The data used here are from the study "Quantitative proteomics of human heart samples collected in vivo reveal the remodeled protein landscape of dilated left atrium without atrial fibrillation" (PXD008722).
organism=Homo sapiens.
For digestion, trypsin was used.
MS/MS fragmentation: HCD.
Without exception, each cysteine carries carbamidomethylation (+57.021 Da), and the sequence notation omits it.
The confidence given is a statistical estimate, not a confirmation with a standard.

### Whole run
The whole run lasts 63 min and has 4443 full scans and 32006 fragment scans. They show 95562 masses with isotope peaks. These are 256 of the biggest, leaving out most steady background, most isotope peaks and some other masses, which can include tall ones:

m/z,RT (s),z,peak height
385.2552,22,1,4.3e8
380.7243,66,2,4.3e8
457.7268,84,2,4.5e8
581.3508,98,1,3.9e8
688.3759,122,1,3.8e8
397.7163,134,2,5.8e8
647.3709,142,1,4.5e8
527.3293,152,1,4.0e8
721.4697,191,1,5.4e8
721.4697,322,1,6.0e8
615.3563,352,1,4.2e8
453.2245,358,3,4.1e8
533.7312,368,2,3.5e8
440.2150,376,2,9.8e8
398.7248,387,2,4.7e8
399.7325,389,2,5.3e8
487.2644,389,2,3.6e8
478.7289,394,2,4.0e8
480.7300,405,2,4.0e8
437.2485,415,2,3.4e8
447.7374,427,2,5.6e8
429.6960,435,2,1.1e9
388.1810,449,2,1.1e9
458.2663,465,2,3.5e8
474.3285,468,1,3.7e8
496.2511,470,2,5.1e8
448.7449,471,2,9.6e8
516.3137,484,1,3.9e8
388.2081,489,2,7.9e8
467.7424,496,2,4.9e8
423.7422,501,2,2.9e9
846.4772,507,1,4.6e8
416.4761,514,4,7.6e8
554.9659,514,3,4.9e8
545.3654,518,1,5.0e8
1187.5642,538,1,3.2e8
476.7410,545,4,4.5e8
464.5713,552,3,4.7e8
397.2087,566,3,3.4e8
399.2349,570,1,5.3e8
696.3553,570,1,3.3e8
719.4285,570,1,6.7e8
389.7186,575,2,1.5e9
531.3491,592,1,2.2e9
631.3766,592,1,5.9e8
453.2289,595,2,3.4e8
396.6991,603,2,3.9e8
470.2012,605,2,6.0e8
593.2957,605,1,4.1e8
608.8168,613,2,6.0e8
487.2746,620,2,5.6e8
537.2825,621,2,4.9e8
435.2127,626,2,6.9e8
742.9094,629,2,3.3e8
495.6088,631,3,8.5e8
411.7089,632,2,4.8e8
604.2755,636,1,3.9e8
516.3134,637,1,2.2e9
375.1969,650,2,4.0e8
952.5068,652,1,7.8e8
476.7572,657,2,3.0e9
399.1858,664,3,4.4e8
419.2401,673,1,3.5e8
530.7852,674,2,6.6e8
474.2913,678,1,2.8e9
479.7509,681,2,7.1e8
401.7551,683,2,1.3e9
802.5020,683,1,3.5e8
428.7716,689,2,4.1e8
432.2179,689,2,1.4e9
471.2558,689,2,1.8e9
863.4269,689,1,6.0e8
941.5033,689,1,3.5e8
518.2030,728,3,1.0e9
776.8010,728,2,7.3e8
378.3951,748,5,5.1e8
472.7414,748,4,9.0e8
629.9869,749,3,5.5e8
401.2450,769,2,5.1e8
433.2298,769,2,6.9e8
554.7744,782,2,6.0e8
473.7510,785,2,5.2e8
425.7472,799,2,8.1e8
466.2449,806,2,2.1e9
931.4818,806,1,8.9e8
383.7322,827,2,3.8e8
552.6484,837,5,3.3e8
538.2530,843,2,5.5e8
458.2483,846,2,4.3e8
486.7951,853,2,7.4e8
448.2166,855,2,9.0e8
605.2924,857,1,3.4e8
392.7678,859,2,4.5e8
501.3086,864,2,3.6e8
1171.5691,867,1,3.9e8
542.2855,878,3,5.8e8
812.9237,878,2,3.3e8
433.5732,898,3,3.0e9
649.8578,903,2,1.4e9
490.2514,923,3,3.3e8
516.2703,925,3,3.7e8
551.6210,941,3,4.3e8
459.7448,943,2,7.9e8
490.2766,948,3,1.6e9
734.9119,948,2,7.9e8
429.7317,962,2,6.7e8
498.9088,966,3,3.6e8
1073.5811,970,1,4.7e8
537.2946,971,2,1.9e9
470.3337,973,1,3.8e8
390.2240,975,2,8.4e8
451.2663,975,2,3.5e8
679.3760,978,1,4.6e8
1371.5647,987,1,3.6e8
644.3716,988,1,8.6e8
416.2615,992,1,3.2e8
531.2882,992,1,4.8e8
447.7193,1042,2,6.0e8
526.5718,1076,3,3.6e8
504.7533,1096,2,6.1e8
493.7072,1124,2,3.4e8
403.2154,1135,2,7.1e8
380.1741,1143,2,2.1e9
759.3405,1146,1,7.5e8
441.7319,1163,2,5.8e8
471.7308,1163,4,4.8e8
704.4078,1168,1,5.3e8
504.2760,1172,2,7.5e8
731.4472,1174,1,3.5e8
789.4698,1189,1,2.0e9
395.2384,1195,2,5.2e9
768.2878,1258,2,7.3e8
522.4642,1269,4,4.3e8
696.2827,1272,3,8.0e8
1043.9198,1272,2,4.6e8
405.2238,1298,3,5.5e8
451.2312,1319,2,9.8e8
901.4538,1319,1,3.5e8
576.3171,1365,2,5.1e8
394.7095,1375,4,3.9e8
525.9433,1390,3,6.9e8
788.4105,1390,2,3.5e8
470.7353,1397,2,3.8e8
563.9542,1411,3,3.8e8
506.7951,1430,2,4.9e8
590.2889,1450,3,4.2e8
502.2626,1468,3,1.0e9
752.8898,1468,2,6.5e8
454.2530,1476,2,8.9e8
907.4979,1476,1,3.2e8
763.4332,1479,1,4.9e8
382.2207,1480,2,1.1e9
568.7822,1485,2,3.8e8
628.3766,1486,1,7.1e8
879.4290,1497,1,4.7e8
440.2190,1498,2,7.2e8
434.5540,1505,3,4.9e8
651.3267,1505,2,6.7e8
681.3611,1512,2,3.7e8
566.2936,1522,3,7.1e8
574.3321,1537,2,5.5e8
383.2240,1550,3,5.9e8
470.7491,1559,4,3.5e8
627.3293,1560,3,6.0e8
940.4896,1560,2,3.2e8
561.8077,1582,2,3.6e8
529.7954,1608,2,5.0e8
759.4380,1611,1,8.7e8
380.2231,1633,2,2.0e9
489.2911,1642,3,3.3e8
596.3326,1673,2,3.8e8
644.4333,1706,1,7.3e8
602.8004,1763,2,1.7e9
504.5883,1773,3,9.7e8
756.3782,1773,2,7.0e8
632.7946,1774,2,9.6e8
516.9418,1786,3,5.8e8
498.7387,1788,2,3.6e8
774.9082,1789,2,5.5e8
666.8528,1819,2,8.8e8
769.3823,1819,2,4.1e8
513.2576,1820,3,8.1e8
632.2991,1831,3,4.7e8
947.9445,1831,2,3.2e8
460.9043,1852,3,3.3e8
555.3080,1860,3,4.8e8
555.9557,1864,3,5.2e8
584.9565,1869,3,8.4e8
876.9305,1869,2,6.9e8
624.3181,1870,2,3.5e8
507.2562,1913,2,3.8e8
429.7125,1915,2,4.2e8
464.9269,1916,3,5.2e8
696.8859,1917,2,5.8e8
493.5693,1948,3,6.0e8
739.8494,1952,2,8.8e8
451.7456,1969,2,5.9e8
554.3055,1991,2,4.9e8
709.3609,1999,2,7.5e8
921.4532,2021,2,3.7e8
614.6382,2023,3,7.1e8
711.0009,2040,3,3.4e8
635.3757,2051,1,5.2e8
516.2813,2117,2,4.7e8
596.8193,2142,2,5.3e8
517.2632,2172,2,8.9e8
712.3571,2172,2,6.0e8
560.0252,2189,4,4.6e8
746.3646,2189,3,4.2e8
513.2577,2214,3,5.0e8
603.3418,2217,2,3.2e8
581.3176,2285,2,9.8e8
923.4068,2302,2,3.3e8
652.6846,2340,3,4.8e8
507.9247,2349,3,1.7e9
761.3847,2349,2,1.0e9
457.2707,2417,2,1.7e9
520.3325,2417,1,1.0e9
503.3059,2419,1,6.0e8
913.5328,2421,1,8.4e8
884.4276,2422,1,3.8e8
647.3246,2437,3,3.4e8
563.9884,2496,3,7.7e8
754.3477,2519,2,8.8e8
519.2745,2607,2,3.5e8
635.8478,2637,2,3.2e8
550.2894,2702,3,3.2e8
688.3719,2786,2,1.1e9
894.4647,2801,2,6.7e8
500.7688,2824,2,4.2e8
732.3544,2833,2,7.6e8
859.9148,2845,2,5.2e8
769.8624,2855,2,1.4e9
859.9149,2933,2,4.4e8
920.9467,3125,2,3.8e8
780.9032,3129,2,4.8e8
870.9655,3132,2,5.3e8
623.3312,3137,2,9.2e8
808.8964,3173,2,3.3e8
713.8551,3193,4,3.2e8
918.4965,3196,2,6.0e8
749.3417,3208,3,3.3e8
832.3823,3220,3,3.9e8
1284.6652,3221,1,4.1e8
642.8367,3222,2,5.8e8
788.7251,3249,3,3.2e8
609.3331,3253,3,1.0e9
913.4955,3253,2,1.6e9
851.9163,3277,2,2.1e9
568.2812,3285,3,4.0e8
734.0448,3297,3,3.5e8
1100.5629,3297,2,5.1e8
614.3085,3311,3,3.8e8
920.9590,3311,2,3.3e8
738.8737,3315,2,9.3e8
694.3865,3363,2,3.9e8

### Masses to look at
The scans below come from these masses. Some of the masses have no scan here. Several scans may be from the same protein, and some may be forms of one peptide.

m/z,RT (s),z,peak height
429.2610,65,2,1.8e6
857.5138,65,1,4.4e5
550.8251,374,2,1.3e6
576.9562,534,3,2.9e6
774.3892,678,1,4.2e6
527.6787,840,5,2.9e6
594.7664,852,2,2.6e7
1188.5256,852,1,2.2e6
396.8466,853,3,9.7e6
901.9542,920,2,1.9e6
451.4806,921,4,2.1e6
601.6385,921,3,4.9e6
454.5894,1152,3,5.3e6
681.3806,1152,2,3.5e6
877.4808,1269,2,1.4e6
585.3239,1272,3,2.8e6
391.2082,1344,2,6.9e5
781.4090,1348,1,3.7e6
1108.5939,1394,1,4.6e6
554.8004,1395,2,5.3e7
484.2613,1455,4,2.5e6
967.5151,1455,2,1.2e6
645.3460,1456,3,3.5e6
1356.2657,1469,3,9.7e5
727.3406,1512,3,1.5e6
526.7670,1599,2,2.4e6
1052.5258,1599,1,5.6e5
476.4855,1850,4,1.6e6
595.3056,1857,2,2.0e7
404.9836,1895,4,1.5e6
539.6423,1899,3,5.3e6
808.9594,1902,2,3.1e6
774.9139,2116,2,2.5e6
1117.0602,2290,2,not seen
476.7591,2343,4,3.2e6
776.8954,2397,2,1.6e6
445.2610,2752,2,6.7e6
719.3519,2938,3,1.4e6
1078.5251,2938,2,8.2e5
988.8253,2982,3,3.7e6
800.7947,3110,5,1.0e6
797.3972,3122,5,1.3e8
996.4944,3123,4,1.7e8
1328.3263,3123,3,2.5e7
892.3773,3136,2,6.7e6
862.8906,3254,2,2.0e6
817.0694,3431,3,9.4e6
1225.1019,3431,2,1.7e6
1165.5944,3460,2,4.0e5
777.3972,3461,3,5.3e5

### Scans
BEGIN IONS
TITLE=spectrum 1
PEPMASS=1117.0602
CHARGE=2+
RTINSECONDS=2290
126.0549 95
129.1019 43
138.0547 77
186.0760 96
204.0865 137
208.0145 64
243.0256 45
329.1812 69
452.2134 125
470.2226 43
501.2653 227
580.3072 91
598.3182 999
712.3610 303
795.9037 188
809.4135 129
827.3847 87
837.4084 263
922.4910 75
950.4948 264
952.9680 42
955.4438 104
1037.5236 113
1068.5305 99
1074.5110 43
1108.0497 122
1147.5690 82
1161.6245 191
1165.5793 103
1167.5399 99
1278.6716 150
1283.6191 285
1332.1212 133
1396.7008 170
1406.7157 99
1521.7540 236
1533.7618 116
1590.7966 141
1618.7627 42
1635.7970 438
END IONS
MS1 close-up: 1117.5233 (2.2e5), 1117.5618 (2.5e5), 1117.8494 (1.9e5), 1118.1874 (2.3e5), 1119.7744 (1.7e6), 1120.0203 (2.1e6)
Peptide call: LSQLEEHLSQLQDNPPQEK
Posterior probability: 99%
Annotated peaks: y5 = 598.32, b14 = 1635.80, y6 = 712.36, y11 = 1283.62, b8 = 950.49, b7 = 837.41, b13 = 1521.75, y4 = 501.27, y12 = 1396.70, b11 = 1278.67, a7 = 809.41, internal PPQE = 452.21, parent-H2O++ = 1108.05, y13 = 1533.76, b9 = 1037.52, y8 = 955.44, b10 = 1165.58, y9 = 1068.53, b12 = 1406.72, y5-H2O = 580.31, y7 = 827.38, b10-H2O = 1147.57, a8 = 922.49, b3 = 329.18, y1-H2O = 129.10, b14-NH3 = 1618.76, y16++ = 952.97

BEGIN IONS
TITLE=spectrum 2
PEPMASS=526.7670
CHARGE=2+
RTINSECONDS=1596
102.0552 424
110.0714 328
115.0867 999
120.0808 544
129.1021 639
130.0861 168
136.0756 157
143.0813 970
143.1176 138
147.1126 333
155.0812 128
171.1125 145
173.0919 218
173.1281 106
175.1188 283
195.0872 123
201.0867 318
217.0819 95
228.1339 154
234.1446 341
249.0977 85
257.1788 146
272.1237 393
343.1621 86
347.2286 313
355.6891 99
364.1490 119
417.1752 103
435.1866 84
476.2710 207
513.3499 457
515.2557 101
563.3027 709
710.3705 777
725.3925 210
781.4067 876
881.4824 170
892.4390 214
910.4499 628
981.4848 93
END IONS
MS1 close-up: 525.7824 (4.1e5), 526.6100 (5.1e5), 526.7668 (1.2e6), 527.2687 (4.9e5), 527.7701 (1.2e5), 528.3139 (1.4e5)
Peptide call: AAEAFSELSK
Posterior probability: 99%
Annotated peaks: a2 = 115.09, b2 = 143.08, y7 = 781.41, y6 = 710.37, y5 = 563.30, y1-H2O = 129.10, y8 = 910.45, imm. F = 120.08, imm. E = 102.06, b3 = 272.12, y2 = 234.14, y1 = 147.11, internal AE = 201.09, y3 = 347.23, internal AE-CO = 173.09, y8-H2O = 892.44, y4 = 476.27, y1-NH3 = 130.09, internal FSE = 364.15, y6++ = 355.69, internal SE = 217.08, y9 = 981.48, b4 = 343.16, internal EAFS = 435.19

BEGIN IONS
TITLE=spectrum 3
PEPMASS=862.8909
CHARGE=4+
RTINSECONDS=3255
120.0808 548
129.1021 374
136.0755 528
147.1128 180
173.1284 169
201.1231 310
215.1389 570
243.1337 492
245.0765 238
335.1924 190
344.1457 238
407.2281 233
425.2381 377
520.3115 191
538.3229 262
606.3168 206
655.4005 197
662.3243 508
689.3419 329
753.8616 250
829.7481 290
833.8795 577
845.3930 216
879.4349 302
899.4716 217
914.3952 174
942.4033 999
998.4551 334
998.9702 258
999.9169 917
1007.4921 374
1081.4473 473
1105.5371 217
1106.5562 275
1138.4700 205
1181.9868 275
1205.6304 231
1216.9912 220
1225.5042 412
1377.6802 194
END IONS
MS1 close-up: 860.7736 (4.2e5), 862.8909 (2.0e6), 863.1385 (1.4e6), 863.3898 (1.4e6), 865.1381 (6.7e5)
Peptide call: ELISLVEDVSSNYDGCCEGDVVQCIRDTSK at M+1
Posterior probability: 99%
Annotated peaks: y16++ = 942.40, y17++ = 999.92, y14++ = 833.88, a2 = 215.14, imm. Y = 136.08, b2 = 243.13, y18++ = 1081.45, y21++ = 1225.50, b4-H2O = 425.24, y8 = 1007.49, y1-H2O = 129.10, y12++ = 689.34, internal IS = 201.12, y7 = 879.43, y20++ = 1181.99, y9 = 1106.56, b5-H2O = 538.32, y13++ = 753.86, internal VED = 344.15, internal ED = 245.08, y10 = 1205.63, y21-NH3++ = 1216.99, b8 = 899.47, y5 = 606.32, y19++ = 1138.47, b6 = 655.40, y12 = 1377.68, y3 = 335.19, y1 = 147.11, internal IS-CO = 173.13

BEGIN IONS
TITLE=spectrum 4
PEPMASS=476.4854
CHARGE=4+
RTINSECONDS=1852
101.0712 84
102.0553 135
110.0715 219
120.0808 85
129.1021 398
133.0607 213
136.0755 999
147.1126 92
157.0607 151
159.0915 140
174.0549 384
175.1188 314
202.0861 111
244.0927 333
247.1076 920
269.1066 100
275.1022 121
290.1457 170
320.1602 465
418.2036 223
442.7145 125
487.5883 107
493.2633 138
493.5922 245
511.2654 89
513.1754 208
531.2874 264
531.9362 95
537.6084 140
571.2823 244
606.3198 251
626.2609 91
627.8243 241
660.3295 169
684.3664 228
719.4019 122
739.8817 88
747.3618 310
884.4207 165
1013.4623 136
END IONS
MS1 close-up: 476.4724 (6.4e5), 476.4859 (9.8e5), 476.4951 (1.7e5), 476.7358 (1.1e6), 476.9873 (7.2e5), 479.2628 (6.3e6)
Peptide call: EYDQLLKEHSELQDR
Posterior probability: 99%
Annotated peaks: imm. Y = 136.08, internal DQ = 244.09, y1 = 175.12, y6 = 747.36, y4 = 531.29, y9++ = 571.28, y10++ = 627.82, y11++ = 684.37, y3 = 418.20, imm. H = 110.07, y2 = 290.15, y5 = 660.33, y7 = 884.42, y13+++ = 537.61, y8 = 1013.46, a1 = 102.06, y7++ = 442.71, b2-H2O = 275.10, y12-NH3++ = 739.88, imm. Q = 101.07
Probable second peptide in the scan: MHEDINEEWISDKTR [z=4] - b2 = 269.11, b4 = 513.18, y5 = 606.32, b5 = 626.26, y6 = 719.40

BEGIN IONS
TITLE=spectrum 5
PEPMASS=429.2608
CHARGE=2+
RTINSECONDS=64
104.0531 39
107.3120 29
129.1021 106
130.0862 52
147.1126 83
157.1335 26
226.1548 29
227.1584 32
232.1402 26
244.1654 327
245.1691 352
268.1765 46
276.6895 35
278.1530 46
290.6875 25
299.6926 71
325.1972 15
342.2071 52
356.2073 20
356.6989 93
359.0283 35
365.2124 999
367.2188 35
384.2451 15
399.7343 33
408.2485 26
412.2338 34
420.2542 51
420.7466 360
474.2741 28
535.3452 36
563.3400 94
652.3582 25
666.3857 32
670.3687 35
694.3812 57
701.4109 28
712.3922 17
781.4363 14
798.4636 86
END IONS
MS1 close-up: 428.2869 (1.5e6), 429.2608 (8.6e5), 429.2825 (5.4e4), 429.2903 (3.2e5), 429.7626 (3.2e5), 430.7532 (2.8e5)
Peptide call: RARPVMK
Posterior probability: 98%
Annotated peaks: parent-NH3++ = 420.75, y1-H2O = 129.10, b5-NH3 = 563.34, y1 = 147.11, b6-NH3 = 694.38, y1-NH3 = 130.09, parent-H2O++ = 420.25, y2 = 278.15, imm. M = 104.05, b3-NH3 = 367.22, y4 = 474.27, y6 = 701.41, b5++ = 290.69, b6++ = 356.21, internal ARP = 325.20, b3 = 384.25

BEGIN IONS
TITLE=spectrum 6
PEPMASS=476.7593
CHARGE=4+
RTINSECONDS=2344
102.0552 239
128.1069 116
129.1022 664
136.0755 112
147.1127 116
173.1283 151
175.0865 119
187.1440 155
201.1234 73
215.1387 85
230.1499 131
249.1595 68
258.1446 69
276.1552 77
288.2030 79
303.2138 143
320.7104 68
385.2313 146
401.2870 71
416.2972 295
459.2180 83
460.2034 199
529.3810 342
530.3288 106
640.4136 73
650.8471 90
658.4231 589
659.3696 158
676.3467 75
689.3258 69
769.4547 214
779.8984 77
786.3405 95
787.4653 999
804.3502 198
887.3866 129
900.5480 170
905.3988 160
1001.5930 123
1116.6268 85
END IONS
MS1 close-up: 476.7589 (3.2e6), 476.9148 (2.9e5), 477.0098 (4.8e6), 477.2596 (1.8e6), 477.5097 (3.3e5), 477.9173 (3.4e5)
Peptide call: VTKEQW[+15.9949]DTIEELIRK
Posterior probability: 70%
Annotated peaks: y6 = 787.47, y1-H2O = 129.10, y5 = 658.42, y4 = 529.38, y3 = 416.30, imm. E = 102.06, y6-H2O = 769.45, y7 = 900.55, internal TI-CO = 187.14, a2 = 173.13, y6-H2O++ = 385.23, y2 = 303.21, internal TK = 230.15, y8 = 1001.59, y1 = 147.11, y10-H2O++ = 650.85, internal TI = 215.14, y9 = 1116.63, b2 = 201.12, y5-H2O = 640.41, internal KE = 258.14, y5-H2O++ = 320.71

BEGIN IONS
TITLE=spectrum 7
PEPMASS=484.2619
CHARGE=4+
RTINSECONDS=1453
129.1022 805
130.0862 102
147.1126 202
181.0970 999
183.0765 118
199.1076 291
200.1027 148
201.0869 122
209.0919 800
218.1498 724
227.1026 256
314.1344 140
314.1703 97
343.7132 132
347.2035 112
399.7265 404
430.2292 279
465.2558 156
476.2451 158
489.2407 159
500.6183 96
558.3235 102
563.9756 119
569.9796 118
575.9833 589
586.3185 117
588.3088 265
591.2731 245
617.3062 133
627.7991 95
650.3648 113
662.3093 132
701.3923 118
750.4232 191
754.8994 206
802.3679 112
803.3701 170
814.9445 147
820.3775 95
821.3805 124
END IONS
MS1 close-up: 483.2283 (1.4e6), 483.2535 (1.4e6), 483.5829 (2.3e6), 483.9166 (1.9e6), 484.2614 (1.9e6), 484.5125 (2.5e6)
Peptide call: [-17.0265]-QPPESLKLEAGDKKPDAK
Posterior probability: 99%
Annotated peaks: a2 = 181.10, y1-H2O = 129.10, b2 = 209.09, y2 = 218.15, y16+++ = 575.98, internal PE-CO = 199.11, y4 = 430.23, internal PE = 227.10, y1 = 147.11, y14++ = 750.42, y9++ = 465.26, y15++ = 814.94, internal PES = 314.13, y6++ = 343.71, internal EA = 201.09, internal EA-H2O = 183.08, y11++ = 586.32, y12++ = 650.36, y1-NH3 = 130.09, y5 = 558.32, internal LEA = 314.17, y14+++ = 500.62

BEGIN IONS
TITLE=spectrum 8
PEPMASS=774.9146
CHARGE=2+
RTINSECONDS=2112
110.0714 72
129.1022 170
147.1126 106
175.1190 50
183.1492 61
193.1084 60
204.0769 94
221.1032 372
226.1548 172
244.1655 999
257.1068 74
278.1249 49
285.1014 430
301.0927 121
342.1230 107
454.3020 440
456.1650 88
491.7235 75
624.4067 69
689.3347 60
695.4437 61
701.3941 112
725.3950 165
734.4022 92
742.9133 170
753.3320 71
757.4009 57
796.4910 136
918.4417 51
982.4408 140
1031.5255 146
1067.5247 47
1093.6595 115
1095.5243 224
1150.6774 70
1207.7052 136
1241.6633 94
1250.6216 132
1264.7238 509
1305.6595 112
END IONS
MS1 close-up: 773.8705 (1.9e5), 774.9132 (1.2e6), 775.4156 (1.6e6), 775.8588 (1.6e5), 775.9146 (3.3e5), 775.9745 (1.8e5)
Peptide call: M[+15.9949]HGGGPTVTAGLPLPK
Posterior probability: 99%
Annotated peaks: y2 = 244.17, y14 = 1264.72, y4 = 454.30, b2 = 285.10, b2-CH4SO = 221.10, b12 = 1095.52, y2-H2O = 226.15, parent-CH4SO++ = 742.91, y1-H2O = 129.10, b12-CH4SO = 1031.53, b11 = 982.44, y13 = 1207.71, y8 = 796.49, y11 = 1093.66, y15++ = 701.39, b14 = 1305.66, b3 = 342.12, y1 = 147.11, b14-CH4SO = 1241.66, b5 = 456.17, b11++ = 491.72, a2 = 257.11, imm. H = 110.07, b8 = 753.33, y12 = 1150.68, y6 = 624.41, y7 = 695.44, b8-CH4SO = 689.33, b11-CH4SO = 918.44, b3-CH4SO = 278.12, a12 = 1067.52

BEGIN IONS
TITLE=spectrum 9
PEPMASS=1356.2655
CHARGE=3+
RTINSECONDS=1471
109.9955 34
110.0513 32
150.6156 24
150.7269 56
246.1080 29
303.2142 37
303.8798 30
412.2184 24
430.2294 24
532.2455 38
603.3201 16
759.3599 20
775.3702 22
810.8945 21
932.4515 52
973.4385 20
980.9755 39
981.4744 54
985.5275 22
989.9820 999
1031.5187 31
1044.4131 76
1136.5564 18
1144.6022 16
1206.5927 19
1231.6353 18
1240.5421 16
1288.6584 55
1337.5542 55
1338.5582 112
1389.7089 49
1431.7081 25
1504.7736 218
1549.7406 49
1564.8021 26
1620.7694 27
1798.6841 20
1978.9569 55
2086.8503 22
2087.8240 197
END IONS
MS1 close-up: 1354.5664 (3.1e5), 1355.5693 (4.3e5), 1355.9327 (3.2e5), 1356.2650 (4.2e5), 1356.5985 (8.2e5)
Peptide call: not identified

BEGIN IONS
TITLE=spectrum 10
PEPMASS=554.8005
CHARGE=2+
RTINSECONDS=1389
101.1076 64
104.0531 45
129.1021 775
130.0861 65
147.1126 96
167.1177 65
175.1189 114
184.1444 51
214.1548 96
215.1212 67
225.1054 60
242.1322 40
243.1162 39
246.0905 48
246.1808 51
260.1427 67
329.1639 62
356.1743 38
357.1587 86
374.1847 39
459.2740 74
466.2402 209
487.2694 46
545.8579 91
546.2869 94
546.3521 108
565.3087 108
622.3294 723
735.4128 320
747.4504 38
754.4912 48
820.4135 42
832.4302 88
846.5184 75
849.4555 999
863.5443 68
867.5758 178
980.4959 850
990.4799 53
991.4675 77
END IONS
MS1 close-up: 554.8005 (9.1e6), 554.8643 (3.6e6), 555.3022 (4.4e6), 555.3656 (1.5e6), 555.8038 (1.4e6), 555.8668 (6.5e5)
Peptide call: KMNLGVGAYR
Posterior probability: 99%
Annotated peaks: y8 = 849.46, y9 = 980.50, y6 = 622.33, y7 = 735.41, y4 = 466.24, y1 = 175.12, y5 = 565.31, parent-NH3++ = 546.29, y8-NH3 = 832.43, b3-NH3 = 357.16, a4 = 459.27, b2 = 260.14, a1 = 101.11, internal MN = 246.09, b4 = 487.27, imm. M = 104.05, b2-H2O = 242.13, b2-NH3 = 243.12, b3 = 374.18, b3-H2O = 356.17

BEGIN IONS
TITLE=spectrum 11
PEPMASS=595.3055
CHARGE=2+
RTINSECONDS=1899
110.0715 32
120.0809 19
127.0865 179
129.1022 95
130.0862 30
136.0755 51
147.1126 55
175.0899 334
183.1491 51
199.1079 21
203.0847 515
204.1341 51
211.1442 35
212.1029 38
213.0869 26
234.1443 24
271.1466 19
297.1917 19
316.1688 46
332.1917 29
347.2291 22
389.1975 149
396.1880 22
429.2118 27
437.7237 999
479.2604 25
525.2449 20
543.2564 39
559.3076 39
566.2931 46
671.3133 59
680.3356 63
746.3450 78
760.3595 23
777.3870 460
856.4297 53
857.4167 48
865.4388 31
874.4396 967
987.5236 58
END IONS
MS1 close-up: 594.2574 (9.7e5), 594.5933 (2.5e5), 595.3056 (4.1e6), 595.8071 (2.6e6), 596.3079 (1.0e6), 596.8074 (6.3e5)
Peptide call: AMLPPNSFQGK
Posterior probability: 99%
Annotated peaks: y8++ = 437.72, y8 = 874.44, b2 = 203.08, y7 = 777.39, a2 = 175.09, y7++ = 389.20, y1-H2O = 129.10, y6 = 680.34, internal PPNSFQ = 671.31, y9 = 987.52, y1 = 147.11, y8-H2O = 856.43, internal LP-CO = 183.15, y2 = 204.13, y8-NH3 = 857.42, y5 = 566.29, b3 = 316.17, internal PPNSF = 543.26, internal PN = 212.10, internal LP = 211.14, y1-NH3 = 130.09, y3 = 332.19, y8-NH3++ = 429.21, y4 = 479.26, y7-NH3 = 760.36, internal PPNS = 396.19, imm. F = 120.08

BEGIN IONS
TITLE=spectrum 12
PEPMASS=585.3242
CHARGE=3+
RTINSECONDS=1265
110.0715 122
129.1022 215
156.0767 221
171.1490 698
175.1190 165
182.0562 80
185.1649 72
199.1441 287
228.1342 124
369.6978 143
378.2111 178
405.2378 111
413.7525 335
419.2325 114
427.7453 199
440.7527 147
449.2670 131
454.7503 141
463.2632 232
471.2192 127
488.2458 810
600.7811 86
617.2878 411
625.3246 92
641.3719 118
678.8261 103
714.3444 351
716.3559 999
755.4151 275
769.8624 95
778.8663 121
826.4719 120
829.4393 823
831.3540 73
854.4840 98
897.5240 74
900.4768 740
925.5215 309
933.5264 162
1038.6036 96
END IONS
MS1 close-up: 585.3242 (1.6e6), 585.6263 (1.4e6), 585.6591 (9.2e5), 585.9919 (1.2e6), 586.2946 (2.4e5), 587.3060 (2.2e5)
Peptide call: RKVGAENVAIVEPSER
Posterior probability: 99%
Annotated peaks: y6 = 716.36, y7 = 829.44, y4 = 488.25, y8 = 900.48, y5 = 617.29, b9 = 925.52, b7 = 755.42, b9++ = 463.26, b8++ = 427.75, b7++ = 378.21, y1 = 175.12, b7-NH3++ = 369.70, b9-NH3++ = 454.75, y4-NH3 = 471.22, internal VGA = 228.13, b6 = 641.37, b8-NH3++ = 419.23, b8 = 854.48, b10 = 1038.60, a9 = 897.52

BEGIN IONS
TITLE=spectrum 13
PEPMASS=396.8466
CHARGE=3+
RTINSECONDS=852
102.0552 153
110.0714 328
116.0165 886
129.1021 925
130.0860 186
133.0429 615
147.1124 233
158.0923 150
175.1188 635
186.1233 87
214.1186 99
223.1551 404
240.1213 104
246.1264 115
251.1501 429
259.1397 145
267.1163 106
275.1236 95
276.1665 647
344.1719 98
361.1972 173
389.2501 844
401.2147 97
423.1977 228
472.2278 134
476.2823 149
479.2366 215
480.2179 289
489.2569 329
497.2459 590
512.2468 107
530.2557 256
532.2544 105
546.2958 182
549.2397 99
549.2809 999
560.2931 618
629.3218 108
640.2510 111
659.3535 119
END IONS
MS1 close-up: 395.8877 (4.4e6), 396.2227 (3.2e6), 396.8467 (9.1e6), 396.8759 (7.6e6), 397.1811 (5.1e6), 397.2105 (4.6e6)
Peptide call: HIGDGCCLTR
Posterior probability: 99%
Annotated peaks: y4 = 549.28, y3 = 389.25, y2 = 276.17, y1 = 175.12, imm. C(cam) = 133.04, b2 = 251.15, a2 = 223.16, imm. H = 110.07, b5 = 480.22, b4 = 423.20, y1-NH3 = 158.09, y2-NH3 = 259.14, b6 = 640.25, y4-NH3 = 532.25, y3-H2O++ = 186.12

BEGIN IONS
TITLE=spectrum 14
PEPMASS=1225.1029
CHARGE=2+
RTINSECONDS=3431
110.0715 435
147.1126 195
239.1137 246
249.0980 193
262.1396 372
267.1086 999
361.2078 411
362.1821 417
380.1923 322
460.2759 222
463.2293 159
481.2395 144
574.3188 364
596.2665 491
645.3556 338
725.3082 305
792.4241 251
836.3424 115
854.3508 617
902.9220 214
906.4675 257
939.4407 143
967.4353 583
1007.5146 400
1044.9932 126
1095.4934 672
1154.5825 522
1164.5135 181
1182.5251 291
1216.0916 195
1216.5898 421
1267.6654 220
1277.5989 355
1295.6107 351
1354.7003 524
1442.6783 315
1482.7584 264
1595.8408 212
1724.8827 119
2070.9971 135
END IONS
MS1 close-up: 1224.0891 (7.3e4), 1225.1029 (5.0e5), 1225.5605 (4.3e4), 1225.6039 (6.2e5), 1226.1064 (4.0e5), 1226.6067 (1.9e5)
Peptide call: HELTDEELQSLFTNFANVVDK
Posterior probability: 99%
Annotated peaks: b2 = 267.11, b9 = 1095.49, b7 = 854.35, b8 = 967.44, y12 = 1354.70, y10 = 1154.58, b5 = 596.27, imm. H = 110.07, parent-NH3++ = 1216.59, b3-H2O = 362.18, y3 = 361.21, y9 = 1007.51, y2 = 262.14, y5 = 574.32, b11-H2O = 1277.60, b11 = 1295.61, y6 = 645.36, b3 = 380.19, b12 = 1442.68, b6 = 725.31, b10 = 1182.53, y13 = 1482.76, y8 = 906.47, y7 = 792.42, a2 = 239.11, y4 = 460.28, y11 = 1267.67, b15++ = 902.92, y14 = 1595.84, parent-H2O++ = 1216.09, y1 = 147.11, b2-H2O = 249.10, b10-H2O = 1164.51, b4-H2O = 463.23, b4 = 481.24, a8 = 939.44, b18++ = 1044.99, y15 = 1724.88, b7-H2O = 836.34

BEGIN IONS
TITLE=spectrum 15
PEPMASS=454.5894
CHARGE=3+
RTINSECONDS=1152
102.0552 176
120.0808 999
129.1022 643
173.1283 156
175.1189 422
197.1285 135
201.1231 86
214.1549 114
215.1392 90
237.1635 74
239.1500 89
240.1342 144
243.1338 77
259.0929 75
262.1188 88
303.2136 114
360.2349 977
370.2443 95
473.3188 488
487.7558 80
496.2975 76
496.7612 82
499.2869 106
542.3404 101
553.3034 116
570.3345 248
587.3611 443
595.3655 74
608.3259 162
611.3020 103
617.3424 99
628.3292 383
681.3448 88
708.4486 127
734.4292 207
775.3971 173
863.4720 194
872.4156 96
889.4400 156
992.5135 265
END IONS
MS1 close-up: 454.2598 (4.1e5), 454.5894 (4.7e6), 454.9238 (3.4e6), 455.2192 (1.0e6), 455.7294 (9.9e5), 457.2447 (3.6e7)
Peptide call: KQIEEFNIGKR
Posterior probability: 99%
Annotated peaks: b2-H2O++ = 120.08, y3 = 360.23, y4 = 473.32, y5 = 587.36, y1 = 175.12, b5 = 628.33, y8 = 992.51, y5-NH3 = 570.33, y6 = 734.43, y7 = 863.47, imm. E = 102.06, b6 = 775.40, y10-H2O++ = 608.33, b7 = 889.44, b2-NH3 = 240.13, y9++ = 553.30, y2 = 303.21, b4 = 499.29, b5-NH3 = 611.30, b7-NH3 = 872.42, b3 = 370.24, internal IE-CO = 215.14, b2-H2O = 239.15, internal FN = 262.12, y8++ = 496.76, y8-H2O++ = 487.76, internal IE = 243.13, internal EE = 259.09, y4++ = 237.16

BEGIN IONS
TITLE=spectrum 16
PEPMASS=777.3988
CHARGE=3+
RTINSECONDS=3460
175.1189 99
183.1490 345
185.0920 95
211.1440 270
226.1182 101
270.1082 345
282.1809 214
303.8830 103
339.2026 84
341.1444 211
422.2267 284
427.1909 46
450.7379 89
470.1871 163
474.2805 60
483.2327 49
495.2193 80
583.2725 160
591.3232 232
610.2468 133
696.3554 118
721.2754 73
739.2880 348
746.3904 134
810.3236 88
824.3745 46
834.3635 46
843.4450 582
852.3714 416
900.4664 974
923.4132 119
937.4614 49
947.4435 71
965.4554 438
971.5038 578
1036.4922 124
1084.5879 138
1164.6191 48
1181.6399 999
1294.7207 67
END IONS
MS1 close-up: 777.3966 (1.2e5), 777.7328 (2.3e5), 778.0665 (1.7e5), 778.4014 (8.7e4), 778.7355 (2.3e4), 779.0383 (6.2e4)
Peptide call: [+42.0106]-AAPGDPQDELLPLAGPGSQWLR
Posterior probability: 90%
Annotated peaks: y11 = 1181.64, y8 = 900.47, y7 = 843.45, y9 = 971.50, internal PGD = 270.11, internal LP-CO = 183.15, y7++ = 422.23, internal LP = 211.14, y11++ = 591.32, internal PLA = 282.18, internal DPQ = 341.14, internal PQDE = 470.19, internal PQDEL = 583.27, y10 = 1084.59, y6 = 746.39, internal PGDPQD = 610.25, internal PQDELL = 696.36, internal PQ = 226.12, y1 = 175.12, b2 = 185.09, y8++ = 450.74, internal PLAG = 339.20, internal PGDPQ = 495.22, y12 = 1294.72, y3 = 474.28, y11-NH3 = 1164.62

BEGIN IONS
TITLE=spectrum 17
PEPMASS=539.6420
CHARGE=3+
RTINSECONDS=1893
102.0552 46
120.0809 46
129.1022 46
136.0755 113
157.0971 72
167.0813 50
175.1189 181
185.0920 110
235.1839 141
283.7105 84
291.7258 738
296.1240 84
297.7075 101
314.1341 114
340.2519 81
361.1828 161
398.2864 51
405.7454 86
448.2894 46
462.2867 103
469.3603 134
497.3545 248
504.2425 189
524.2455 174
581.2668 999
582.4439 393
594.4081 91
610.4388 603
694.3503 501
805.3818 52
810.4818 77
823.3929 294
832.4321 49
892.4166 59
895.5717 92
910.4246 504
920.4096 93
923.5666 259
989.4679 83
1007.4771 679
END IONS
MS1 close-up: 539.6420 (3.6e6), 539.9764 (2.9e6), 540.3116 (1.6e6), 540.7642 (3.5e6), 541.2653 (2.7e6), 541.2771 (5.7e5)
Peptide call: RKLVIPSELGYGER
Posterior probability: 99%
Annotated peaks: y5 = 581.27, y9 = 1007.48, b5 = 610.44, y8 = 910.42, y6 = 694.35, a5 = 582.44, y7 = 823.39, b8 = 923.57, b4 = 497.35, y9++ = 504.24, y1 = 175.12, y4 = 524.25, y3 = 361.18, a4 = 469.36, internal PSE = 314.13, imm. Y = 136.08, internal PS = 185.09, b8++ = 462.29, a8 = 895.57, internal PSE-H2O = 296.12, y9-H2O = 989.47, internal PS-CO = 157.10, y8-H2O = 892.42, y7-H2O = 805.38, b3 = 398.29, internal PS-H2O = 167.08, imm. E = 102.06

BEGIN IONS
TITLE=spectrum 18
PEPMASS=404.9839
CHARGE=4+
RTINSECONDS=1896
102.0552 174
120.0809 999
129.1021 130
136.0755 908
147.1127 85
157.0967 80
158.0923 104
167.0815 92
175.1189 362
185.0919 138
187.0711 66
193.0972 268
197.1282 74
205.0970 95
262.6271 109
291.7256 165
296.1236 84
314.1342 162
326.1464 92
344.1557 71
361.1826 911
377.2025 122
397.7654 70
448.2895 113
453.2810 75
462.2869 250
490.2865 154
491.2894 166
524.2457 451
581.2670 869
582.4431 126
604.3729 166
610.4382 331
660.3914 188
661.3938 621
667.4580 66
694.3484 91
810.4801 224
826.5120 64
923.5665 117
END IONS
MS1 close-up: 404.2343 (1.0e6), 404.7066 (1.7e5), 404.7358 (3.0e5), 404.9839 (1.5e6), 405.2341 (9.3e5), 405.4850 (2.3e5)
The same neutral mass as scan 17, in a different charge state and at about the same time. Shared peaks include scan 17's b5, b8, b8++, y1, y3, y4, y5 and y6.
Peptide call: RKLVIPSELGYGER
Posterior probability: 99%
Annotated peaks: y3 = 361.18, imm. Y = 136.08, y5 = 581.27, y4 = 524.25, y1 = 175.12, b5 = 610.44, b8++ = 462.29, imm. E = 102.06, internal PSE = 314.13, internal PS = 185.09, a5 = 582.44, b8 = 923.57, y4++ = 262.63, y1-NH3 = 158.09, internal PS-H2O = 167.08, y6 = 694.35, internal PSE-H2O = 296.12, internal PS-CO = 157.10, b8-H2O++ = 453.28, y3-NH3 = 344.16, b7++ = 397.77, internal GE = 187.07

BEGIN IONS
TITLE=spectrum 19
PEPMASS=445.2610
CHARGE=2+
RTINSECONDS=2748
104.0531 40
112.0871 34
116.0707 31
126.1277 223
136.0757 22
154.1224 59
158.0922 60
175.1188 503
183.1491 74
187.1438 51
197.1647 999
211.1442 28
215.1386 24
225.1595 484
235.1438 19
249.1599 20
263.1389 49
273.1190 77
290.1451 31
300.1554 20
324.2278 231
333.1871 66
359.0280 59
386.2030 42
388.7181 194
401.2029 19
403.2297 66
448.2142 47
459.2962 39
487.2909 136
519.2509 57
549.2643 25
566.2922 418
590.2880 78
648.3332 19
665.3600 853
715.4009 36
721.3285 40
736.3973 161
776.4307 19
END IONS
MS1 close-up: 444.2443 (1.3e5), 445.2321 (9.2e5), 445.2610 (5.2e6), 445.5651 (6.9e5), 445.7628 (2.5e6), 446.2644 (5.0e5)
Peptide call: PILDYLR
Posterior probability: 35%
Not ruled out: YLPLLDR, 25%
Annotated peaks for the first candidate: y1 = 175.12, y4 = 566.29, b3 = 324.23, a2 = 183.15, y1-NH3 = 158.09, b6 = 715.40, imm. R-NH3 = 112.09, b2 = 211.14, y4-NH3 = 549.26, imm. Y = 136.08
Probable second peptide in the scan: TIEGIVMAADSAR [z=3] - b2 = 215.14, y3 = 333.19, b4 = 401.20, y4 = 448.21, y5 = 519.25, y6 = 590.29, y7 = 721.33

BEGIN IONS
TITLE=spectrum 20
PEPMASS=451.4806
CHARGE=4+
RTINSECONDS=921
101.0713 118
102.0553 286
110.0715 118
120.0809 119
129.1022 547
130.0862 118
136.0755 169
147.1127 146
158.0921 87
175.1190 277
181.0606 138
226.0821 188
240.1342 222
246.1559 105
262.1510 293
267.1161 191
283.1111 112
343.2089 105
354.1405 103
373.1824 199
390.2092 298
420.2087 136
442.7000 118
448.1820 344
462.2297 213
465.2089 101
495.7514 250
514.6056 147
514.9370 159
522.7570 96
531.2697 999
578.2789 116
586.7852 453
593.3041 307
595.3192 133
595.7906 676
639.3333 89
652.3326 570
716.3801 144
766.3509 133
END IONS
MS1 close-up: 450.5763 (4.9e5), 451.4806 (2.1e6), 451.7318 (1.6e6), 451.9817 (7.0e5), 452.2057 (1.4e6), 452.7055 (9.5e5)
Peptide call: ENQKLEASRDELQSR
Posterior probability: 99%
Annotated peaks: y9++ = 531.27, y10++ = 595.79, y11++ = 652.33, y10-H2O++ = 586.79, y3 = 390.21, y2 = 262.15, a1 = 102.06, y1 = 175.12, y8++ = 495.75, y3-NH3 = 373.18, b2-H2O = 226.08, y12++ = 716.38, b5-H2O = 595.32, imm. Q = 101.07, b3-H2O = 354.14, y9-NH3++ = 522.76, y1-NH3 = 158.09

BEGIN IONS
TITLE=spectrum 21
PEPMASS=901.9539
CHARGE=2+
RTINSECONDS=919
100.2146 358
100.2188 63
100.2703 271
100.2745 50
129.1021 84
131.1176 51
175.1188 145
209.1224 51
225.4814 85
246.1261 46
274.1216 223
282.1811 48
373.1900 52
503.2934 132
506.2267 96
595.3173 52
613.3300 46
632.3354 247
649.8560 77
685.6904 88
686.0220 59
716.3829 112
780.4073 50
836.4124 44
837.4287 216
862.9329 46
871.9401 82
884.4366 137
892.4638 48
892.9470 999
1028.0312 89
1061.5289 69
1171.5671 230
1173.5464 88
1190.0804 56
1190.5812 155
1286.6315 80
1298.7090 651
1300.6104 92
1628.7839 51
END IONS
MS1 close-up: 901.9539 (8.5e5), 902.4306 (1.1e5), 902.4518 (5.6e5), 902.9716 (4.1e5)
Peptide call: ENQKLEASRDELQSR
Posterior probability: 99%
Annotated peaks: parent-H2O++ = 892.95, y5 = 632.34, b10 = 1171.57, y14++ = 837.43, y10 = 1190.58, y1 = 175.12, y4 = 503.29, y12++ = 716.38, b11 = 1300.61, y10-NH3 = 1173.55, y11-NH3 = 1286.63, y9 = 1061.53, b5-H2O = 595.32, b14 = 1628.78, y13++ = 780.41, b5 = 613.33

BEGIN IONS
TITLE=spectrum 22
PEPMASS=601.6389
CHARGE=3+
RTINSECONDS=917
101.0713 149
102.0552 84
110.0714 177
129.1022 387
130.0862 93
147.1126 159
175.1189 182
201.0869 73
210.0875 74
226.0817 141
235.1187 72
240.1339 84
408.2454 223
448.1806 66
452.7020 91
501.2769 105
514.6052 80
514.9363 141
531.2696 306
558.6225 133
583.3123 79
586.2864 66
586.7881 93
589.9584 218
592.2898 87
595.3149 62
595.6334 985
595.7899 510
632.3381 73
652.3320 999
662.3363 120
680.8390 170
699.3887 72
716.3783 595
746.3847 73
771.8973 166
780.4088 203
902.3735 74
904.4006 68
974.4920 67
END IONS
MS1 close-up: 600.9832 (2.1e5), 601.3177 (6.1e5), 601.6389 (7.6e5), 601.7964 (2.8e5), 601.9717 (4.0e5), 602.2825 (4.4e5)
Same neutral mass as scan 20, at another charge and at about the same time. Shared peaks include that scan's y1, y9++, y10++, y11++ and y12++.
Peptide call: ENQKLEASRDELQSR
Posterior probability: 99%
Annotated peaks: y11++ = 652.33, parent-H2O+++ = 595.63, y12++ = 716.38, y10++ = 595.79, y9++ = 531.27, y13++ = 780.41, y1 = 175.12, y13-NH3++ = 771.90, imm. Q = 101.07, b2-H2O = 226.08, y14+++ = 558.62, y10-H2O++ = 586.79, a1 = 102.06, y5 = 632.34, internal EA = 201.09, b10++ = 586.29, b5-H2O = 595.31

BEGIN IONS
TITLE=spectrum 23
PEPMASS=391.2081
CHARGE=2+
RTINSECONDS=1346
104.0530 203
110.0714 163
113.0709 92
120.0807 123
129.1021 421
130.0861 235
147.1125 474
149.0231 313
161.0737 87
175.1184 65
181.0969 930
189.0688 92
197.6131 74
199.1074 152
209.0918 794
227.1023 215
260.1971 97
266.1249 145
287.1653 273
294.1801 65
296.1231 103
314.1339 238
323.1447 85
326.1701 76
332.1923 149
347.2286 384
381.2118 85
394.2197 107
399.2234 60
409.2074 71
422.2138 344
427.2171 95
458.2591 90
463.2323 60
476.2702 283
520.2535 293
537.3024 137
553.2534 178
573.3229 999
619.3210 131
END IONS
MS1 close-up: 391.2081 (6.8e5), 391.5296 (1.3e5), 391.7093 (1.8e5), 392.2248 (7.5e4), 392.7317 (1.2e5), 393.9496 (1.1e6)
Peptide call: [-17.0265]-QPPESLK
Posterior probability: 99%
Annotated peaks: y5 = 573.32, a2 = 181.10, b2 = 209.09, y1 = 147.11, y1-H2O = 129.10, y3 = 347.23, y4 = 476.27, y5++ = 287.17, internal PES = 314.13, y1-NH3 = 130.09, internal PE = 227.10, internal PE-CO = 199.11, internal PES-H2O = 296.12, y2 = 260.20, internal PESL = 427.22, y4-H2O = 458.26

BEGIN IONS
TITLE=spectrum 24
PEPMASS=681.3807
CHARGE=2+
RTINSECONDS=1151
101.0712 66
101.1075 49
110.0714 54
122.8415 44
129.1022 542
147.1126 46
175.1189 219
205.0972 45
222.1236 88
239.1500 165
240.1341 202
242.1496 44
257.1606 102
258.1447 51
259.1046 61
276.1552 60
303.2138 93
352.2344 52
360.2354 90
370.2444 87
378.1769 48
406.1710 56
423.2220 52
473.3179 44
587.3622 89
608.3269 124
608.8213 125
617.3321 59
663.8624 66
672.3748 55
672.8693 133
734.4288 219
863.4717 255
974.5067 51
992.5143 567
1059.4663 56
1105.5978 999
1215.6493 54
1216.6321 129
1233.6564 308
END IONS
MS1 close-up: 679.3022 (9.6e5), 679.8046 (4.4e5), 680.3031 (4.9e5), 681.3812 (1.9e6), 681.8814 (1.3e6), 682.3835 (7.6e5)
Same neutral mass as scan 15, in a different charge state and at about the same time. The peaks in common include scan 15's y1, y2, y3, y4, y5, y6, y7 and y8.
Peptide call: KQIEEFNIGKR
Posterior probability: 99%
Annotated peaks: y9 = 1105.60, y8 = 992.51, y10 = 1233.66, y7 = 863.47, y1 = 175.12, y6 = 734.43, b2-NH3 = 240.13, b2-H2O = 239.15, parent-NH3++ = 672.87, y10-NH3 = 1216.63, y10-NH3++ = 608.82, y10-H2O++ = 608.33, b2 = 257.16, y2 = 303.21, y3 = 360.24, y5 = 587.36, b3 = 370.24, imm. Q = 101.07, y10++ = 617.33, parent-H2O++ = 672.37, y10-H2O = 1215.65, b3-H2O = 352.23, y8-H2O = 974.51, a1 = 101.11, internal QI = 242.15, y4 = 473.32

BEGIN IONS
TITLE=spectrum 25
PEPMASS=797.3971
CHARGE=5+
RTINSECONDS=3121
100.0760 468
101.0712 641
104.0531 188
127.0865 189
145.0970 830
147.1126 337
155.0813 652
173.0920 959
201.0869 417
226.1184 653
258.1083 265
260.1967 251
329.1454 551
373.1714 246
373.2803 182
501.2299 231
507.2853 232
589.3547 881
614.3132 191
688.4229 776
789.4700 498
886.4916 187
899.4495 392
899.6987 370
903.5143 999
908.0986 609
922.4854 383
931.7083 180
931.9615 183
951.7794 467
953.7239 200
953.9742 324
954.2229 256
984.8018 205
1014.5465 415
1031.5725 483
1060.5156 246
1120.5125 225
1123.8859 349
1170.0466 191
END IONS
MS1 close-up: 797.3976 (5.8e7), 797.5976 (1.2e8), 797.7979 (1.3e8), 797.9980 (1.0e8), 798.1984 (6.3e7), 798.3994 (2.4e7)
Peptide call: ATAEQISSQTGNKVHAIQCDVRDPDMVQNTVSELIK
Posterior probability: 90%
Annotated peaks: y8 = 903.51, b2 = 173.09, y5 = 589.35, a2 = 145.10, y6 = 688.42, b3-H2O = 226.12, b2-H2O = 155.08, imm. Q = 101.07, b25+++ = 908.10, internal AEQ = 329.15, y7 = 789.47, y9 = 1031.57, b26+++ = 951.78, internal AE = 201.09, y9-NH3 = 1014.55, y16++ = 922.49, y30+++ = 1123.89, y1 = 147.11, internal EQ = 258.11, y2 = 260.20, b4 = 373.17, y9-H2O++ = 507.29, b5 = 501.23, b27+++ = 984.80, b6 = 614.31, imm. M = 104.05, y8-NH3 = 886.49, y3 = 373.28

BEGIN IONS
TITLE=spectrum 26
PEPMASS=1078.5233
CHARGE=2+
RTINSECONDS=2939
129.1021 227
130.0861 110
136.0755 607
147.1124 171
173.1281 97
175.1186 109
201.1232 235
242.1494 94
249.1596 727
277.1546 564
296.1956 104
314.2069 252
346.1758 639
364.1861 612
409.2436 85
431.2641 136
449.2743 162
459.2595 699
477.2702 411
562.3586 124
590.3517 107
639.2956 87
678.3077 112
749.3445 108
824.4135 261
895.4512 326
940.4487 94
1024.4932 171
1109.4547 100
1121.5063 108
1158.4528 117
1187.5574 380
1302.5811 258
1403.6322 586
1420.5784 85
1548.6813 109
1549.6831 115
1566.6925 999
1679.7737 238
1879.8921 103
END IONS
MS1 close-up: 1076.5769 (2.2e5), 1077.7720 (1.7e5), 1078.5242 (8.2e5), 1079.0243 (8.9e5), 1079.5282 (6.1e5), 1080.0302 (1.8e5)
Peptide call: YISLIYTN[+0.9840]YEAGKDDYVK
Posterior probability: 99%
Annotated peaks: y13 = 1566.69, a2 = 249.16, b4-H2O = 459.26, b3-H2O = 346.18, b3 = 364.19, imm. Y = 136.08, y12 = 1403.63, b2 = 277.15, b4 = 477.27, y10 = 1187.56, y8 = 895.45, y7 = 824.41, y11 = 1302.58, internal ISL = 314.21, y14 = 1679.77, internal IS = 201.12, y1-H2O = 129.10, y1 = 147.11, y9 = 1024.49, a4 = 449.27, a5 = 562.36, y13-H2O iso1 = 1549.68, y1-NH3 = 130.09, y13-H2O = 1548.68, b5 = 590.35, internal ISL-H2O = 296.20, y16 = 1879.89, internal IS-CO = 173.13, y16++ = 940.45, y5 = 639.30, y3 = 409.24

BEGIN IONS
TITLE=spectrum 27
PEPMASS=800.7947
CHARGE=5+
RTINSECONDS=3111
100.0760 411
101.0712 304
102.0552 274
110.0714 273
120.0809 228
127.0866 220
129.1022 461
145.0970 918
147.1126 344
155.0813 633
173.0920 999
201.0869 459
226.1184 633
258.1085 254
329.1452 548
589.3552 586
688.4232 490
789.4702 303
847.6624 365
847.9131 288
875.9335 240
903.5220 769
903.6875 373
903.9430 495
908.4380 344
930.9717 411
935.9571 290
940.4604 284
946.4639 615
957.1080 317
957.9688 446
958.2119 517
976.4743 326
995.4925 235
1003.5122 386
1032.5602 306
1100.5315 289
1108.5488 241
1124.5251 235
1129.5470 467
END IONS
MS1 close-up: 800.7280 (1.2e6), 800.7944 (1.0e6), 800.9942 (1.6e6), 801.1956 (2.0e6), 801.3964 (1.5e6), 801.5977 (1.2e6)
Against scan 25, the neutral mass is about 16.99 Da heavier. Recurring here: that scan's b2, y1, y5, y6, y7 and y8. Moved by the same mass, divided by the ion's charge: scan 25's y16++ to 930.97, y30+++ to 1129.55.
Peptide call: ATAEQISSQTGNKVHAIQCDVRDPDM[+15.9949]VQ[+0.9840]NTVSELIK
Posterior probability: 70%
Not ruled out: ATAEQISSQTGNKVHAIQCDVRDPDM[+15.9949]VQN[+0.9840]TVSELIK, 10%
Annotated peaks for the first candidate: b2 = 173.09, a2 = 145.10, y8 = 903.52, b2-H2O = 155.08, b3-H2O = 226.12, y5 = 589.36, internal AEQ = 329.15, y6 = 688.42, y30+++ = 1129.55, y1-H2O = 129.10, internal AE = 201.09, y16++ = 930.97, y1 = 147.11, b26+++ = 957.11, y9 = 1032.56, imm. Q = 101.07, y7 = 789.47, y29+++ = 1100.53, imm. E = 102.06, imm. H = 110.07, internal EQ = 258.11

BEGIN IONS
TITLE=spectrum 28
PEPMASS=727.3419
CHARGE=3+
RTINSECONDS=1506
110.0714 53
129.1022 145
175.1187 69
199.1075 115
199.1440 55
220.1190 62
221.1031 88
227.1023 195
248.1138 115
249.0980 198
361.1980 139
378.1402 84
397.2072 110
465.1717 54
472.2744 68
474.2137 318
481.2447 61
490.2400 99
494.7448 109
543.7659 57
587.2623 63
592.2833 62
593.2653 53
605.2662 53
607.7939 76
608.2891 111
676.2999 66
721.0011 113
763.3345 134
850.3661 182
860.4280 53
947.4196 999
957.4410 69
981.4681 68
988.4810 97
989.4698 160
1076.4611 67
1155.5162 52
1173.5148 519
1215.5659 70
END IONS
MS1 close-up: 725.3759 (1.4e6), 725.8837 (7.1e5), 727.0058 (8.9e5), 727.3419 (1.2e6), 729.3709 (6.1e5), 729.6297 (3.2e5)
Peptide call: unknown

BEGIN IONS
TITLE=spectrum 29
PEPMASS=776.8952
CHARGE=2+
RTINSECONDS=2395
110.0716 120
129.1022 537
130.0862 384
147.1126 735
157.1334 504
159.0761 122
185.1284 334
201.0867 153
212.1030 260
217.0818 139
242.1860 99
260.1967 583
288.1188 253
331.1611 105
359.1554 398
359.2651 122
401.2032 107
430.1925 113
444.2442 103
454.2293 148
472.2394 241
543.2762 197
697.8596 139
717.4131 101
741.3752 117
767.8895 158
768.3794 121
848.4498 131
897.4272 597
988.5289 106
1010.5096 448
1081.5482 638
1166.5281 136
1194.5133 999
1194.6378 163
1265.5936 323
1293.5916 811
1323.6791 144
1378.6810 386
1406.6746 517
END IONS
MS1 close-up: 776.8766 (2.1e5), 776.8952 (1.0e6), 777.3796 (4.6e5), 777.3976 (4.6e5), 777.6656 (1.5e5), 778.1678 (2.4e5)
Peptide call: ASAELALGENSEVLK plus a sodium ion in place of a proton (+21.982 Da), site not determined
Posterior probability: 90%
Annotated peaks: b12 = 1194.51, b13 = 1293.59, y1 = 147.11, y10 = 1081.55, y8 = 897.43, y2 = 260.20, y1-H2O = 129.10, b14 = 1406.67, internal LA-CO = 157.13, y9 = 1010.51, b4 = 359.16, a14 = 1378.68, y1-NH3 = 130.09, internal LA = 185.13, a13 = 1265.59, b3-H2O = 212.10, internal SAE = 288.12, b5 = 472.24, b6 = 543.28, y11 = 1194.64, parent-H2O++ = 767.89, internal AE = 201.09, b5-H2O = 454.23, y12 = 1323.68, internal SE = 217.08, y13++ = 697.86, a12 = 1166.53, b2 = 159.08, y3 = 359.27, parent-NH3++ = 768.38, y14++ = 741.38, internal NSEV = 430.19, internal SAEL = 401.20, a4 = 331.16, a5 = 444.24, y2-H2O = 242.19

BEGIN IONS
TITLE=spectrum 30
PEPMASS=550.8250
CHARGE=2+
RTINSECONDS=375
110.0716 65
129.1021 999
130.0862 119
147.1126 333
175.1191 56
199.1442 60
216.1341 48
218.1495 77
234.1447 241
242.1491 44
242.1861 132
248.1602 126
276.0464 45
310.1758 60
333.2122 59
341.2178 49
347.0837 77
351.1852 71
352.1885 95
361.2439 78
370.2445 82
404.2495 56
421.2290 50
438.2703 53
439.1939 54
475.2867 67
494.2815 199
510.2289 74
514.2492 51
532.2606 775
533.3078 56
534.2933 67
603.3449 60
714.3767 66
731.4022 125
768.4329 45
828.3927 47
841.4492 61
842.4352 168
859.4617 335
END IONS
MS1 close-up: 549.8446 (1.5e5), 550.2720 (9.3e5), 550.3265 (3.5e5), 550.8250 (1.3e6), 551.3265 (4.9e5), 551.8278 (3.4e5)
Peptide call: LKQQQAAVSK
Posterior probability: 99%
Annotated peaks: y1-H2O = 129.10, y8 = 859.46, y1 = 147.11, y2 = 234.14, y9++ = 494.28, y8-NH3 = 842.44, b2 = 242.19, y7 = 731.40, y1-NH3 = 130.09, b3 = 370.24, y5 = 475.29, y7-NH3 = 714.38, y8-H2O = 841.45, y6 = 603.34, y3 = 333.21, y4 = 404.25, y8-H2O++ = 421.23, y2-H2O = 216.13, b7 = 768.43, internal AAV = 242.15

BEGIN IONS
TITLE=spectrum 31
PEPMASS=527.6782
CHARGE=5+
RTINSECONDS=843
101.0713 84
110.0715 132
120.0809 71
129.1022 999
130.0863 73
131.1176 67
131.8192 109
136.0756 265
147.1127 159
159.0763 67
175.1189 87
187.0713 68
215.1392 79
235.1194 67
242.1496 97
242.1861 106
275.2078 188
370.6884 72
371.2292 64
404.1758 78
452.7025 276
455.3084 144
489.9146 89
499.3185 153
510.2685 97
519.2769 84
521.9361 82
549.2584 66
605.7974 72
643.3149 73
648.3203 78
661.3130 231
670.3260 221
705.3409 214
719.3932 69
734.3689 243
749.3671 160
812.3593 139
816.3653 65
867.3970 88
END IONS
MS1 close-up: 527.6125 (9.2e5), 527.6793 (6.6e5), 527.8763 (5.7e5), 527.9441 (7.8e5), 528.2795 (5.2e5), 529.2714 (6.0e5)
Peptide call: VSKGDKPVTYEEAHAPHYIAHRK at M+1
Posterior probability: 30%
Not ruled out: LSQKAEEVYAQLQKMLLEQQEK, 25%
Annotated peaks for the first candidate: y1-H2O = 129.10, imm. Y = 136.08, y1 = 147.11, imm. H = 110.07, y1-NH3 = 130.09, b5-H2O++ = 235.12

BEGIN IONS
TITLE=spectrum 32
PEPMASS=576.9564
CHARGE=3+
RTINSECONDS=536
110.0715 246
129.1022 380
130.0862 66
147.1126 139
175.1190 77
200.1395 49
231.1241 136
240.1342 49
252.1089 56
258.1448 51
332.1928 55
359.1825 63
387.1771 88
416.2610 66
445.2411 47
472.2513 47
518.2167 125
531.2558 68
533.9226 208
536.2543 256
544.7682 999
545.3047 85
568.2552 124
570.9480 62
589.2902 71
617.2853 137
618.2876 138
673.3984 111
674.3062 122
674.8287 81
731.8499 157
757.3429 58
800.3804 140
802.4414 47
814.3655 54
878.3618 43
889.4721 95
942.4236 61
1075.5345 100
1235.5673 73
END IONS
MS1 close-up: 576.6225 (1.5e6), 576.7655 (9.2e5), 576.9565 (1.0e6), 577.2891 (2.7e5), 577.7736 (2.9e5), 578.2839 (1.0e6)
Peptide call: KHNLCGESEKEQIR at M+1
Posterior probability: 99%
Annotated peaks: imm. H = 110.07, y13+++ = 533.92, y12++ = 731.85, y13++ = 800.38, y10++ = 618.29, y5 = 673.40, y9 = 1075.53, y7 = 889.47, y4 = 545.30, y11++ = 674.83, y1 = 175.12, y10 = 1235.57, y3 = 416.26, parent-NH3+++ = 570.95, y6 = 802.44, y7++ = 445.24

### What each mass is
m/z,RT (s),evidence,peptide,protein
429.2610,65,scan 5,RARPVMK,MRPS9
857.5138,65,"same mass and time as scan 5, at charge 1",RARPVMK,MRPS9
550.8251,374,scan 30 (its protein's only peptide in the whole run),LKQQQAAVSK,VPS50 (rests on one peptide)
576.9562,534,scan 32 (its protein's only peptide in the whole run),KHNLCGESEKEQIR at M+1,GSTM2 (rests on one peptide)
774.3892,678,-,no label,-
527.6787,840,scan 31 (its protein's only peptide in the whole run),VSKGDKPVTYEEAHAPHYIAHRK at M+1 (only a guess),"MRPS24, if the peptide is right (rests on one peptide)"
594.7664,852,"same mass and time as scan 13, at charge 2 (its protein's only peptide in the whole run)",HIGDGCCLTR,TMT1B (rests on one peptide)
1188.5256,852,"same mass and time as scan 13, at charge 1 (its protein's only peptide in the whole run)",HIGDGCCLTR,TMT1B (rests on one peptide)
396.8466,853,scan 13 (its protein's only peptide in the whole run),HIGDGCCLTR,TMT1B (rests on one peptide)
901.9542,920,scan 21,ENQKLEASRDELQSR,TBC1D4
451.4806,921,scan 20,ENQKLEASRDELQSR,TBC1D4
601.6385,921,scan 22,ENQKLEASRDELQSR,TBC1D4
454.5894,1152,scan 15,KQIEEFNIGKR,MRPS9
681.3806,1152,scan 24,KQIEEFNIGKR,MRPS9
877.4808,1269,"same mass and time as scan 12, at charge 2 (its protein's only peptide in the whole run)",RKVGAENVAIVEPSER,SQOR (rests on one peptide)
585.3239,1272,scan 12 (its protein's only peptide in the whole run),RKVGAENVAIVEPSER,SQOR (rests on one peptide)
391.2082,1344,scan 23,[-17.0265]-QPPESLK,NDUFS3
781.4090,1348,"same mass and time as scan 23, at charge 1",[-17.0265]-QPPESLK,NDUFS3
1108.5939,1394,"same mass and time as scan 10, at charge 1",KMNLGVGAYR,GOT2
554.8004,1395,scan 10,KMNLGVGAYR,GOT2
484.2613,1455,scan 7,[-17.0265]-QPPESLKLEAGDKKPDAK,NDUFS3
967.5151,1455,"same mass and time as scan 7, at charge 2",[-17.0265]-QPPESLKLEAGDKKPDAK,NDUFS3
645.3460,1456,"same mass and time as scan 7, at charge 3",[-17.0265]-QPPESLKLEAGDKKPDAK,NDUFS3
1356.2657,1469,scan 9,no label,-
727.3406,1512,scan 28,no label,-
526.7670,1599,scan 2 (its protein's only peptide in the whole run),AAEAFSELSK,EPS8 (rests on one peptide)
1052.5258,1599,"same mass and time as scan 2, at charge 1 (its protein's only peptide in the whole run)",AAEAFSELSK,EPS8 (rests on one peptide)
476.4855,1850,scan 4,EYDQLLKEHSELQDR,BCAP29
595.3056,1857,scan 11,AMLPPNSFQGK,DECR1
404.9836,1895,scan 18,RKLVIPSELGYGER,FKBP2
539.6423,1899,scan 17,RKLVIPSELGYGER,FKBP2
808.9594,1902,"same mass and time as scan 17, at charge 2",RKLVIPSELGYGER,FKBP2
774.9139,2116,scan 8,M[+15.9949]HGGGPTVTAGLPLPK,MTHFD1
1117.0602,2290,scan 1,LSQLEEHLSQLQDNPPQEK,NUMA1
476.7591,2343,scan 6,VTKEQW[+15.9949]DTIEELIRK (uncertain),"DECR1, if the peptide is right"
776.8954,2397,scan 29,ASAELALGENSEVLK + a sodium ion in place of a proton (+21.982 Da) (site open),GOT2
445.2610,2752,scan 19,PILDYLR (only a guess),-
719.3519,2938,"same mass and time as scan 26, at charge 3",YISLIYTN[+0.9840]YEAGKDDYVK,GSTP1
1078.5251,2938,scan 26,YISLIYTN[+0.9840]YEAGKDDYVK,GSTP1
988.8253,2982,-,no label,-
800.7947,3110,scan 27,ATAEQISSQTGNKVHAIQCDVRDPDM[+15.9949]VQ[+0.9840]NTVSELIK (uncertain),"DECR1, if the peptide is right"
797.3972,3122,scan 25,ATAEQISSQTGNKVHAIQCDVRDPDMVQNTVSELIK,DECR1
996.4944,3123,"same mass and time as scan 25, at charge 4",ATAEQISSQTGNKVHAIQCDVRDPDMVQNTVSELIK,DECR1
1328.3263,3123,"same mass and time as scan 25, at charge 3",ATAEQISSQTGNKVHAIQCDVRDPDMVQNTVSELIK,DECR1
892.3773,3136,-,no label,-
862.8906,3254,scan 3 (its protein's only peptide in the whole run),ELISLVEDVSSNYDGCCEGDVVQCIRDTSK at M+1,AFM (rests on one peptide)
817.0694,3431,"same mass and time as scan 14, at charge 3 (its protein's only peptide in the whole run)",HELTDEELQSLFTNFANVVDK,AFM (rests on one peptide)
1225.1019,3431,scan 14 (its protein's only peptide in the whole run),HELTDEELQSLFTNFANVVDK,AFM (rests on one peptide)
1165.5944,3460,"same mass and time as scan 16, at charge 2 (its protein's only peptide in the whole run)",[+42.0106]-AAPGDPQDELLPLAGPGSQWLR,RTN1 (rests on one peptide)
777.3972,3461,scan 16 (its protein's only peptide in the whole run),[+42.0106]-AAPGDPQDELLPLAGPGSQWLR,RTN1 (rests on one peptide)

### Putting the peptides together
- Scans 3 and 14: 2 peptides of Afamin (AFM, P43652). These scans cover residues 254-283 and 559-579 of its 599 residues.
- Scans 5, 15 and 24: 2 peptides of Small ribosomal subunit protein uS9m (MRPS9, P82933). These scans cover residues 76-86 and 120-126 of its 396 residues.
- Scans 7 and 23: 2 peptides of NADH dehydrogenase [ubiquinone] iron-sulfur protein 3, mitochondrial (NDUFS3, O75489). These scans cover residues 247-264 of its 264 residues.
- Scans 10 and 29: 2 peptides of Aspartate aminotransferase, mitochondrial (GOT2, P00505). These scans cover residues 59-68 and 108-122 of its 430 residues.
- Scans 11 and 25: 2 peptides of 2,4-dienoyl-CoA reductase [(3E)-enoyl-CoA-producing], mitochondrial (DECR1, Q16698). These scans cover residues 50-60 and 98-133 of its 335 residues. Scans 6 and 27 may belong here too.